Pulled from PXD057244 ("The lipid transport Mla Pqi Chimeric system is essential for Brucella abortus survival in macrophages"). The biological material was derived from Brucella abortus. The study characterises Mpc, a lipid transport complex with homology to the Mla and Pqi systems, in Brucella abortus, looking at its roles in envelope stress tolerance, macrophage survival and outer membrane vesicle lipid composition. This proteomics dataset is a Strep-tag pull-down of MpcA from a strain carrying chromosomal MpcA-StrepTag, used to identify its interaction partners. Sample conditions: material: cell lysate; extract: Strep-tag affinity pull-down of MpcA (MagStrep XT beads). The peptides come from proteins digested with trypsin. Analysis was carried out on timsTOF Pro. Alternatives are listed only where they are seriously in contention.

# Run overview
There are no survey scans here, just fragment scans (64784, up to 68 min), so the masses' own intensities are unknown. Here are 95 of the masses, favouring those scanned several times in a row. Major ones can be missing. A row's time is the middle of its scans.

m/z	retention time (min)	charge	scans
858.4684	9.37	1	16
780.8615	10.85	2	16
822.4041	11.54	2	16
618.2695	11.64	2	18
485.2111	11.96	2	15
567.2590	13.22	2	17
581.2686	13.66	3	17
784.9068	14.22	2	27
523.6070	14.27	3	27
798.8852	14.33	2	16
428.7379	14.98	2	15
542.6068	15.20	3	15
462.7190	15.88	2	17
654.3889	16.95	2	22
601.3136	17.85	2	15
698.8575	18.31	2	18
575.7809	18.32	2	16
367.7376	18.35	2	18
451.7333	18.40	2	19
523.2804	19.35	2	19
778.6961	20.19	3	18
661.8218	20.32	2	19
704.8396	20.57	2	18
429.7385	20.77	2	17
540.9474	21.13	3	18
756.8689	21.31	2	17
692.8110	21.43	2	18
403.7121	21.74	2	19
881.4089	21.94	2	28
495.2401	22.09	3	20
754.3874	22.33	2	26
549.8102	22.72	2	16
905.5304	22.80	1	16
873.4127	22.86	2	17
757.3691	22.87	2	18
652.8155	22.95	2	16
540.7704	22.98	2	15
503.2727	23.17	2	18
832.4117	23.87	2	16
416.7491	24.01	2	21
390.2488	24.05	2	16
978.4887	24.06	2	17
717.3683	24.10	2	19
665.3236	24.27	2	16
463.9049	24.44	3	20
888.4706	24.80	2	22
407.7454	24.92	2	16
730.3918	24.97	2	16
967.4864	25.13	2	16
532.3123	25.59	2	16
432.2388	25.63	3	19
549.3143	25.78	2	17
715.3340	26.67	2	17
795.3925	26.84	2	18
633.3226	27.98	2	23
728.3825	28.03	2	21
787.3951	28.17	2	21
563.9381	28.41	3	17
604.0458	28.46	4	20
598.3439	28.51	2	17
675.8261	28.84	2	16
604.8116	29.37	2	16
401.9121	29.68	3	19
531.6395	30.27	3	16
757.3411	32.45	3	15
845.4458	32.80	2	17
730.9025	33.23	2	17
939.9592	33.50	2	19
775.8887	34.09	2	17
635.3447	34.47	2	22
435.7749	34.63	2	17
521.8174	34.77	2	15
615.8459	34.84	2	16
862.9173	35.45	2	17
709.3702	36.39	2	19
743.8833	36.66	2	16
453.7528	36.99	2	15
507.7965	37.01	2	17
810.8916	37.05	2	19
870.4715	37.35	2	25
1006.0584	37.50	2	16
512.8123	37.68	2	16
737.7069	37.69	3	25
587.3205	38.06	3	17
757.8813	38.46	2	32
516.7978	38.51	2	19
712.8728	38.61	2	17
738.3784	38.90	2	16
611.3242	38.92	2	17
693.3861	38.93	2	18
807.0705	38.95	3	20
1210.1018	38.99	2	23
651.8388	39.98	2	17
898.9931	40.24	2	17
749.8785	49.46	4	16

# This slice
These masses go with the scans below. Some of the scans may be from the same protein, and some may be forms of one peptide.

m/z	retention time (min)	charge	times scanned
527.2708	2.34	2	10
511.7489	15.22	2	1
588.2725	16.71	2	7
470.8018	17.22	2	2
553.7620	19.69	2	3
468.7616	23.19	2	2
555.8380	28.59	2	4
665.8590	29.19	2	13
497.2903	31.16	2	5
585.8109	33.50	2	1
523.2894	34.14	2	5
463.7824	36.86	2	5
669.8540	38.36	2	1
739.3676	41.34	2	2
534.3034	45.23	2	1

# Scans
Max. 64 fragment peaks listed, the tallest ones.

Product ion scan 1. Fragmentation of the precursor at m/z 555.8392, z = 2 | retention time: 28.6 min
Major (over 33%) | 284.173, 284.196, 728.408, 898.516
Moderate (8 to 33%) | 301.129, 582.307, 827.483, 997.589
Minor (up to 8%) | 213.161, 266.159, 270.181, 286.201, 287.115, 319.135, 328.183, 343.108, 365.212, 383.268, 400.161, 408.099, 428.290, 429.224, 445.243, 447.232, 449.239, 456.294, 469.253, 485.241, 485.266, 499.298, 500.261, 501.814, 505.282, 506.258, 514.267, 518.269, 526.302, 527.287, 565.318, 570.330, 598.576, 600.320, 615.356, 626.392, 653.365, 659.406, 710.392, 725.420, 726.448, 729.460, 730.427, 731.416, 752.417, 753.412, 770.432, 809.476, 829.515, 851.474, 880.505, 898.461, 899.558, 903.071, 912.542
Best hit: IVAVPLAYHK [99%]
Protein: Saccharopine dehydrogenase NADP binding domain-containing protein (BruAb2_1086, Q576H5)
Matched peaks:
213.16 b2
270.18 int. VAV
284.17 y2
284.20 b3
301.13 int. YH
383.27 b4
429.22 y3-H2O
445.24 int. PLAY
447.23 y3
499.30 y9(2+)
500.26 y4-H2O
518.27 y4
582.31 int. PLAYH
728.41 y6
827.48 y7
898.52 y8
997.59 y9

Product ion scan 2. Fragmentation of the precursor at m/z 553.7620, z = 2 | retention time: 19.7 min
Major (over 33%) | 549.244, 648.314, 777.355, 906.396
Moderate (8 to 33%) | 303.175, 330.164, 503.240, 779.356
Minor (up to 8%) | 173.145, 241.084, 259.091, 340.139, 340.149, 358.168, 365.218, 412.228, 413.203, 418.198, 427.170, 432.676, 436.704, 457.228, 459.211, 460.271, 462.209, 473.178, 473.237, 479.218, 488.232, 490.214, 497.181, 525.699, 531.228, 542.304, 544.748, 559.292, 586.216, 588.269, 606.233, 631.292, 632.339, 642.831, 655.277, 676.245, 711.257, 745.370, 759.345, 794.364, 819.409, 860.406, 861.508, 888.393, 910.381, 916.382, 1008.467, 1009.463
Best hit: TVEEVMDGAR [99%]
Protein: Urease subunit gamma 2 (ureA2, Q57CF0)
Matched peaks:
259.09 int. EE
303.18 y3
330.16 b3
418.20 y4
457.23 int. VEEV
459.21 b4
503.24 y9(2+)
531.23 y5-H2O
544.75 parent-H2O(2+)
549.24 y5
631.29 y6-NH3
648.31 y6
759.35 y7-H2O
777.36 y7
888.39 y8-H2O
906.40 y8

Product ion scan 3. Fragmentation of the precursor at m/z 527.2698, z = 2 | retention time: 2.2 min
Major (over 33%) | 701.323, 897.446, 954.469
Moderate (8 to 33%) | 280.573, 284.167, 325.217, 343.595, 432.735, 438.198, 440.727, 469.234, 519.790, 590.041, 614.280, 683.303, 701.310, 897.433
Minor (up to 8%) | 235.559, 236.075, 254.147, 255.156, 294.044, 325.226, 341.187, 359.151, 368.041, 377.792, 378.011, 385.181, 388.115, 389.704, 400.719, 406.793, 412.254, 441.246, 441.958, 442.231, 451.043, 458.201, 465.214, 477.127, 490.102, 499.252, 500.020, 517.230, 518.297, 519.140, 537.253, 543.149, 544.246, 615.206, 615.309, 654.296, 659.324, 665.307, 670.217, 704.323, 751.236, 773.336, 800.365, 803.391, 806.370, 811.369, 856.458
Best hit: VGPVSNTDHK [99%]
Protein: NADH-quinone oxidoreductase subunit D (nuoD, Q57DU8)
Matched peaks:
254.15 b3
284.17 y2
499.25 int. PVSNT
614.28 y5
683.30 y6-H2O
701.32 y6
897.45 y8
954.47 y9

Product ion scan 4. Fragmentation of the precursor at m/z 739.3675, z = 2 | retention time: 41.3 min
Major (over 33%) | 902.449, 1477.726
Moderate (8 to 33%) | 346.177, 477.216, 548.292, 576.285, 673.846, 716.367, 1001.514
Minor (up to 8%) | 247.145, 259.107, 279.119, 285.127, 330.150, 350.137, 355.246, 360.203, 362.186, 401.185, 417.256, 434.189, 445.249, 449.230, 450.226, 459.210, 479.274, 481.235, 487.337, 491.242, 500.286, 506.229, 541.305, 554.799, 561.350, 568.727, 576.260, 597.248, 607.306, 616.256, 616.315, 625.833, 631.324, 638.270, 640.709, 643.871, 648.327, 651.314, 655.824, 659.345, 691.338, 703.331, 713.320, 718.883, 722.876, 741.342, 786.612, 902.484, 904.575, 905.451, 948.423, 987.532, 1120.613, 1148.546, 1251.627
Best hit: MPTFVWGEAVNAR [99%]
Protein: Saccharopine dehydrogenase NADP binding domain-containing protein (BruAb2_1086, Q576H5)
Matched peaks:
330.15 b3
346.18 int. PTF
360.20 y3
459.21 b4-H2O
477.22 b4
548.29 a5
576.29 b5
616.32 y11-H2O(2+)
631.32 int. PTFVW
659.35 y6
673.85 y12(2+)
716.37 y7
902.45 y8
948.42 b8
1001.51 y9
1477.73 parent

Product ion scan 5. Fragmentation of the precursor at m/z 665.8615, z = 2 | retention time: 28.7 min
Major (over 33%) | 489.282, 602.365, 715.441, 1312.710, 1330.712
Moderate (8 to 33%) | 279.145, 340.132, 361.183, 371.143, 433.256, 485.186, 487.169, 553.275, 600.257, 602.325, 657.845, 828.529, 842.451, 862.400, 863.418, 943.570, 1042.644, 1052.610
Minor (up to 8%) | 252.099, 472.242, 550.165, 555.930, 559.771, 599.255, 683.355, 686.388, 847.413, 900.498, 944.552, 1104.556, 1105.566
Best hit: QC(cam)VDLLLGKER [99%]
Protein: NADH-quinone oxidoreductase subunit D (nuoD, Q57DU8)
Matched peaks:
371.14 b3-NH3
485.19 b4-H2O
489.28 y4
599.26 b5-NH3
602.37 y5
715.44 y6
828.53 y7
842.45 b7
943.57 y8
1042.64 y9

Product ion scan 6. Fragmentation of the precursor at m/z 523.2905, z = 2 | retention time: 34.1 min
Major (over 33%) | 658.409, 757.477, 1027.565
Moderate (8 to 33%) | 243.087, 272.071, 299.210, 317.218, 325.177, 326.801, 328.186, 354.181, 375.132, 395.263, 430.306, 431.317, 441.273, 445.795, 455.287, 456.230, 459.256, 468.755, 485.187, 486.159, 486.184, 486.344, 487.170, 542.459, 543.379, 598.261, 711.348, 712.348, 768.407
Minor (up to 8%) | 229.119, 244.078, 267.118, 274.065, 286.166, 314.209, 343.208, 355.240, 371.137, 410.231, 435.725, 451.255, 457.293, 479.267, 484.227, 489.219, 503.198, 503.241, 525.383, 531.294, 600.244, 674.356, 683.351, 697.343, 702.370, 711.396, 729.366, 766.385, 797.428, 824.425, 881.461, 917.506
Against scan 5, the neutral mass is about 285.14 Da lighter. Shifted by that mass: that scan's y5 to 317.22 (y3 here), y6 to 430.31 (y4 here), y7 to 543.38 (y5 here).
Best hit: QC(cam)VDLLLGK [99%]
Protein: NADH-quinone oxidoreductase subunit D (nuoD, Q57DU8)
Matched peaks:
272.07 b2-NH3
317.22 y3
328.19 int. VDL
371.14 b3-NH3
375.13 int. C(cam)VD
430.31 y4
455.29 int. DLLL
459.26 y8(2+)
485.19 b4-H2O
486.16 b4-NH3
503.20 b4
543.38 y5
598.26 b5-H2O
658.41 y6
711.35 b6-H2O
712.35 b6-NH3
729.37 b6
757.48 y7
824.43 b7-H2O
881.46 b8-H2O
917.51 y8

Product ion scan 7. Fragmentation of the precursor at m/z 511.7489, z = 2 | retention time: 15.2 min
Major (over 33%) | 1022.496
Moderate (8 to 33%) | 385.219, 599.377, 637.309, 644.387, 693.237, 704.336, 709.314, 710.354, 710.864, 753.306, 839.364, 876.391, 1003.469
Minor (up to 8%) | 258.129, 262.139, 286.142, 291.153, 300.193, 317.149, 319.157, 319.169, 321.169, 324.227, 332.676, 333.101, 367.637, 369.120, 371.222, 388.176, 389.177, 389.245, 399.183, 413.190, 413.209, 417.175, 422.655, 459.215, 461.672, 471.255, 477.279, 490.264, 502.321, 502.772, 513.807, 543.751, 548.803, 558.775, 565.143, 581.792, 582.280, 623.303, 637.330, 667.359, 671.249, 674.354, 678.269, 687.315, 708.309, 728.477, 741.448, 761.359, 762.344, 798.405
Best hit: RIDFGDGDK [98%]
Protein: Saccharopine dehydrogenase NADP binding domain-containing protein (BruAb2_1086, Q576H5)
Matched peaks:
262.14 y2
319.16 y3
385.22 b3
687.32 b6-NH3
704.34 b6
753.31 y7
761.36 b7
876.39 b8
1022.50 parent

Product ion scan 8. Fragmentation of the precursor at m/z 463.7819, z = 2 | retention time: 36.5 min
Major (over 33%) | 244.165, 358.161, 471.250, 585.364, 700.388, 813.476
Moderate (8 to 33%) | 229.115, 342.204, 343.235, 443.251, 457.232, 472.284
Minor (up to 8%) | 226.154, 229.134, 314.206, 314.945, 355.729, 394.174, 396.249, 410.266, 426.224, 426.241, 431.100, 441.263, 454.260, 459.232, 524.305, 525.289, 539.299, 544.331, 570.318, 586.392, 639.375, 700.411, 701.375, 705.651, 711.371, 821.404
Best hit: LLDIEVPK [99%]
Protein: NADH-quinone oxidoreductase subunit D (nuoD, Q57DU8)
Matched peaks:
226.15 y2-H2O
244.17 y2
314.21 a3
342.20 b3
343.24 y3
358.16 int. DIE
454.26 y4-H2O
457.23 int. DIEV
471.25 int. LDIE
472.28 y4
585.36 y5
700.39 y6
813.48 y7

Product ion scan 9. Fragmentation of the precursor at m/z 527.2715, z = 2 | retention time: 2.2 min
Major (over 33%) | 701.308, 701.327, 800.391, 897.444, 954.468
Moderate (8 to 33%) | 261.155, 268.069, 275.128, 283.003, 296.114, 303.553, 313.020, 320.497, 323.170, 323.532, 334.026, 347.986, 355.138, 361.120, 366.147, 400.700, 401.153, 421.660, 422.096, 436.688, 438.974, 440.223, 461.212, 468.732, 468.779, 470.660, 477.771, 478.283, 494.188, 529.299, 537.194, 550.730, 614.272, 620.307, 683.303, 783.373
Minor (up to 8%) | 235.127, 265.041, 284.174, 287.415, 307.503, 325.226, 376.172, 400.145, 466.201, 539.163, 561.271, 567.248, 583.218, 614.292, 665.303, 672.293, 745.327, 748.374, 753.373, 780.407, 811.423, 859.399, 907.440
Same precursor as scan 3 and at about the same time. Shared peaks include scan 3's y2, y5, y6, y8 and y9.
Best hit: VGPVSNTDHK [99%]
Protein: NADH-quinone oxidoreductase subunit D (nuoD, Q57DU8)
Matched peaks:
284.17 y2
400.70 y7(2+)
440.22 y8-H2O(2+)
468.73 y9-H2O(2+)
614.29 y5
683.30 y6-H2O
701.33 y6
783.37 y7-NH3
800.39 y7
897.44 y8
907.44 b9
954.47 y9

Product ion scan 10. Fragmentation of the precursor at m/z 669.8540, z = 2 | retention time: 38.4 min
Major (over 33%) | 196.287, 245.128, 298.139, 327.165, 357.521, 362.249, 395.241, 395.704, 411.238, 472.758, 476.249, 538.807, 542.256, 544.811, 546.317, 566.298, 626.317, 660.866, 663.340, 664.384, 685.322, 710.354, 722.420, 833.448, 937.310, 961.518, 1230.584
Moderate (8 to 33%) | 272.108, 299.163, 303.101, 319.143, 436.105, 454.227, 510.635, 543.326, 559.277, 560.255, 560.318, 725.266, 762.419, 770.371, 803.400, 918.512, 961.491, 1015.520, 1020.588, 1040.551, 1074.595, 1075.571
Best hit: TYLQAVPYLDR [99%]
Protein: NADH-quinone oxidoreductase subunit D (nuoD, Q57DU8)
Matched peaks:
559.28 b5-H2O
566.30 y4
663.34 y5
762.42 y6
833.45 y7
961.52 y8
1074.60 y9

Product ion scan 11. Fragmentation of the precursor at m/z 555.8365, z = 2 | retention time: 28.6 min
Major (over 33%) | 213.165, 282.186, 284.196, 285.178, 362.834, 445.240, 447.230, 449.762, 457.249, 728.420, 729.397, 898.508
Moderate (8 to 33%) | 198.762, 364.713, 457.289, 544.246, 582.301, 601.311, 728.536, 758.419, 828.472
The same precursor as scan 1 and at about the same time. Recurring here: scan 1's b3, y3, y6 and y8.
Best hit: IVAVPLAYHK [90%]
Protein: Saccharopine dehydrogenase NADP binding domain-containing protein (BruAb2_1086, Q576H5)
Matched peaks:
284.20 b3
364.71 y6(2+)
447.23 y3
449.76 y8(2+)
582.30 int. PLAYH
728.42 y6
898.51 y8

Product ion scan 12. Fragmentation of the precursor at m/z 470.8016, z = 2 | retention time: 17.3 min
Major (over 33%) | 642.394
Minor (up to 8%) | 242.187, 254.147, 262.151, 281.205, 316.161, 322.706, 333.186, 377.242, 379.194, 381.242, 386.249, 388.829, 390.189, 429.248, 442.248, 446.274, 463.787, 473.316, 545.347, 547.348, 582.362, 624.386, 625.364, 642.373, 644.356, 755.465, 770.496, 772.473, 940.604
Best hit: GLKPVLASR [99%]
Protein: Saccharopine dehydrogenase NADP binding domain-containing protein (BruAb2_1086, Q576H5)
Matched peaks:
242.19 int. LK
262.15 y2
316.16 y3-NH3
333.19 y3
377.24 y7-NH3(2+)
429.25 y4-NH3
446.27 y4
545.35 y5
624.39 y6-H2O
625.36 y6-NH3
642.39 y6
770.50 y7

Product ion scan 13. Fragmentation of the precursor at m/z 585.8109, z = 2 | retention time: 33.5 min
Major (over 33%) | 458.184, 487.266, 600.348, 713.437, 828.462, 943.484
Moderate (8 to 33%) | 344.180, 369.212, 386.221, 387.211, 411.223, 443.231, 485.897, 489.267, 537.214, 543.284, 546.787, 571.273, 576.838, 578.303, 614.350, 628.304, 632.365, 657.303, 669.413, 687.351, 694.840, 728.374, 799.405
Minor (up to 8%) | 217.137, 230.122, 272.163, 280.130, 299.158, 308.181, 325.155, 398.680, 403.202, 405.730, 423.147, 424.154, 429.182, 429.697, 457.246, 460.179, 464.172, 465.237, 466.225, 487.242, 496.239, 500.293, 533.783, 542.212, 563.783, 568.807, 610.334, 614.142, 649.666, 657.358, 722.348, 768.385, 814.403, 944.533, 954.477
Best hit: NLDDLITPNR [99%]
Protein: NADH-quinone oxidoreductase subunit D (nuoD, Q57DU8)
Matched peaks:
325.16 b3-H2O
386.22 y3
405.73 y7-H2O(2+)
458.18 b4
487.27 y4
571.27 b5
600.35 y5
713.44 y6
768.39 b7-NH3
828.46 y7
943.48 y8

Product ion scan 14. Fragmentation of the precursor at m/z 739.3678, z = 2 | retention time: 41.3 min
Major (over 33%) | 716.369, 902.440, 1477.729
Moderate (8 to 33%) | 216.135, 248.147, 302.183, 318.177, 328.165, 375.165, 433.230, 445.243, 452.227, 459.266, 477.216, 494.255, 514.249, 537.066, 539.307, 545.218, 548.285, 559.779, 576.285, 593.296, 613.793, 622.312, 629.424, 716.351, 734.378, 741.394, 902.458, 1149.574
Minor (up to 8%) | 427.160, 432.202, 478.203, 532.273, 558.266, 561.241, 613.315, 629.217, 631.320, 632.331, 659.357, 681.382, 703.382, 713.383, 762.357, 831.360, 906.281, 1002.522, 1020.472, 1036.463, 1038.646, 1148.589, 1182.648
The same precursor as scan 4 and at about the same time. The peaks in common include scan 4's b4, b5, y6, y7 and y8.
Best hit: MPTFVWGEAVNAR [99%]
Protein: Saccharopine dehydrogenase NADP binding domain-containing protein (BruAb2_1086, Q576H5)
Matched peaks:
445.24 int. PTFV
459.27 y4
477.22 b4
558.27 b5-H2O
576.29 b5
631.32 int. PTFVW
659.36 y6
716.37 y7
762.36 b6
902.44 y8
1148.59 y10
1477.73 parent

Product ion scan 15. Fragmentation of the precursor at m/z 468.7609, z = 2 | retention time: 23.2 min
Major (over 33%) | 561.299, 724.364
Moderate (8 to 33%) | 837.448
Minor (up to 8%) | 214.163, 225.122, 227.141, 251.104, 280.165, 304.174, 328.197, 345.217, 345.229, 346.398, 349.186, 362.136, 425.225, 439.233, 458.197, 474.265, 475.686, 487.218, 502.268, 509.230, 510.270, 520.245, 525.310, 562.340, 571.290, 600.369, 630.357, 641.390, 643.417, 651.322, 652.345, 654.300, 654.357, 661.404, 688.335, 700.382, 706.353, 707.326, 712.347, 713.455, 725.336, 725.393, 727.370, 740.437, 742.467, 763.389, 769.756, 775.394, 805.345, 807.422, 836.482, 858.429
Best hit: VLYSEIGR [99%]
Protein: NADH-quinone oxidoreductase subunit D (nuoD, Q57DU8)
Matched peaks:
251.10 int. YS
328.20 y3-NH3
345.23 y3
474.27 y4
561.30 y5
706.35 y6-H2O
724.36 y6
837.45 y7

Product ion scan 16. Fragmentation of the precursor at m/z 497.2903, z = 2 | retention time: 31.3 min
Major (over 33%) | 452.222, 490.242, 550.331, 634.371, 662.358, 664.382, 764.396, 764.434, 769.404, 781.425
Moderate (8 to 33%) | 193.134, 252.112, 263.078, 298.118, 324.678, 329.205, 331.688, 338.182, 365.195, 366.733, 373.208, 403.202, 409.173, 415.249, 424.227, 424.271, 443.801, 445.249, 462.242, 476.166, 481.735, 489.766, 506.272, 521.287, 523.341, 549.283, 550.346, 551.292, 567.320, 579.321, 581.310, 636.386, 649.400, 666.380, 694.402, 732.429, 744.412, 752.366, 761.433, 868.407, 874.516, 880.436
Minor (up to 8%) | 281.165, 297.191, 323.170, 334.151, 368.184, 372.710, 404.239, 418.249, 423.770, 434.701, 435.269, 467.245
Best hit: LVSLHNPIT [99%]
Protein: Urease subunit gamma 2 (ureA2, Q57CF0)
Matched peaks:
338.18 int. SLH
365.20 int. LHN
372.71 b7-NH3(2+)
550.33 b5
581.31 y5
636.39 a6
664.38 b6
694.40 y6
744.41 b7-NH3
761.43 b7
764.40 y7-NH3
781.43 y7
874.52 b8

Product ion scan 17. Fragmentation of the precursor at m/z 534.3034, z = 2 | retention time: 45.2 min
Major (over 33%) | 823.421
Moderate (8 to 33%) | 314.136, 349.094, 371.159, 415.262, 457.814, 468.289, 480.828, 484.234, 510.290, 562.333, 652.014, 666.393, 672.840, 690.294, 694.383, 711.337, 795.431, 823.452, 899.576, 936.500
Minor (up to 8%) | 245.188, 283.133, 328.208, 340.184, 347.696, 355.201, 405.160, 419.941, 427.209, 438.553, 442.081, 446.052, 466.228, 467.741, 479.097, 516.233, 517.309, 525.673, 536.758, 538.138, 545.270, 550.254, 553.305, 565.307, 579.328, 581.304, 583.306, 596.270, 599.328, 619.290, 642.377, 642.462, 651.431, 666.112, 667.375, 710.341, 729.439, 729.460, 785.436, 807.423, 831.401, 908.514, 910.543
Best hit: LPESGPLEII [98%]
Protein: Saccharopine dehydrogenase NADP binding domain-containing protein (BruAb2_1086, Q576H5)
Matched peaks:
245.19 y2
314.14 int. PES
340.18 b3
355.20 int. SGPL
371.16 int. PESG
466.23 b5-H2O
484.23 b5
581.30 b6
694.38 b7
795.43 a8
823.42 b8
908.51 a9
936.50 b9

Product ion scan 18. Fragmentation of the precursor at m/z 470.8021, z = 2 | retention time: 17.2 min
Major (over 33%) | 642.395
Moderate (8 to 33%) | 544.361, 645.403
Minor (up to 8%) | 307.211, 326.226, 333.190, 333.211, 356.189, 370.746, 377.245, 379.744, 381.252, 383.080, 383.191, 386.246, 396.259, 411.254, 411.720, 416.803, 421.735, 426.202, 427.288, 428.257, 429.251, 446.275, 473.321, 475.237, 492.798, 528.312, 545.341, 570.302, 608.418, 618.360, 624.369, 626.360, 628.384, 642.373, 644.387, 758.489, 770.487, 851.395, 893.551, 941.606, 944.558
Same precursor as scan 12 and at about the same time. Shared peaks include that scan's y3, y4, y5, y6 and y7.
Best hit: GLKPVLASR [99%]
Protein: Saccharopine dehydrogenase NADP binding domain-containing protein (BruAb2_1086, Q576H5)
Matched peaks:
333.19 y3
381.25 int. PVLA
396.26 b4
428.26 y4-H2O
429.25 y4-NH3
446.28 y4
528.31 y5-NH3
545.34 y5
608.42 b6
642.40 y6
770.49 y7

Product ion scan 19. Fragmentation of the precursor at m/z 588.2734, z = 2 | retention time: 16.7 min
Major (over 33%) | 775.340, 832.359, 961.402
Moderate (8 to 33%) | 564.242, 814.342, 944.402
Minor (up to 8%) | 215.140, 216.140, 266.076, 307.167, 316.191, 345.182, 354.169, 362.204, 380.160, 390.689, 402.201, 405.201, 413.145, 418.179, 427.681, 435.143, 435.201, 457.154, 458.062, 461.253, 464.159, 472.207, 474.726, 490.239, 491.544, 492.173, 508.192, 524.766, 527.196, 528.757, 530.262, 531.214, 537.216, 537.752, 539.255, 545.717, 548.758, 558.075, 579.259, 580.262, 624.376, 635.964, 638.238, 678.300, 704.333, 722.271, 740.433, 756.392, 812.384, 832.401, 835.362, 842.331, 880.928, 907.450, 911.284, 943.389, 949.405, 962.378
Best hit: TIEGPNEEMR [99%]
Protein: Saccharopine dehydrogenase NADP binding domain-containing protein (BruAb2_1086, Q576H5)
Matched peaks:
215.14 b2
316.19 a3
418.18 y3-NH3
435.20 y3
472.21 y8-H2O(2+)
537.75 y9(2+)
564.24 y4
579.26 parent-H2O(2+)
775.34 y6
814.34 y7-H2O
832.36 y7
943.39 y8-H2O
961.40 y8

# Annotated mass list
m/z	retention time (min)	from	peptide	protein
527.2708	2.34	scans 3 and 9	VGPVSNTDHK	nuoD
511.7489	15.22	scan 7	RIDFGDGDK	Saccharopine dehydrogenase NADP binding domain-containing protein (Q576H5)
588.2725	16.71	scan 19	TIEGPNEEMR	Saccharopine dehydrogenase NADP binding domain-containing protein (Q576H5)
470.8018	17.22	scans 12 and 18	GLKPVLASR	Saccharopine dehydrogenase NADP binding domain-containing protein (Q576H5)
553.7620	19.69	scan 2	TVEEVMDGAR	ureA2
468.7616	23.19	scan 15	VLYSEIGR	nuoD
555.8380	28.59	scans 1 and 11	IVAVPLAYHK	Saccharopine dehydrogenase NADP binding domain-containing protein (Q576H5)
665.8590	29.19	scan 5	QC(cam)VDLLLGKER	nuoD
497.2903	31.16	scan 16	LVSLHNPIT	ureA2
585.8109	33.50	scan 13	NLDDLITPNR	nuoD
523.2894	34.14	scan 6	QC(cam)VDLLLGK	nuoD
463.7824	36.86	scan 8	LLDIEVPK	nuoD
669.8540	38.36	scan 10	TYLQAVPYLDR	nuoD
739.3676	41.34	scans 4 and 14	MPTFVWGEAVNAR	Saccharopine dehydrogenase NADP binding domain-containing protein (Q576H5)
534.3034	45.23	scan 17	LPESGPLEII	Saccharopine dehydrogenase NADP binding domain-containing protein (Q576H5)

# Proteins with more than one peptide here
- Scans 1, 4, 7, 11, 12, 14, 17, 18 and 19: 6 peptides of Saccharopine dehydrogenase NADP binding domain-containing protein (BruAb2_1086, Q576H5). These scans cover residues 26-34, 185-194, 196-204, 266-275, 278-290 and 342-351 of its 351 residues.
- Scans 2 and 16: 2 peptides of Urease subunit gamma 2 (ureA2, Q57CF0). These scans cover residues 52-61 and 92-100 of its 100 residues.
- Scans 3, 5, 6, 8, 9, 10, 13 and 15: 7 peptides of NADH-quinone oxidoreductase subunit D (nuoD, Q57DU8). These scans cover residues 57-67, 87-94, 101-108, 186-195 and 275-295 of its 396 residues.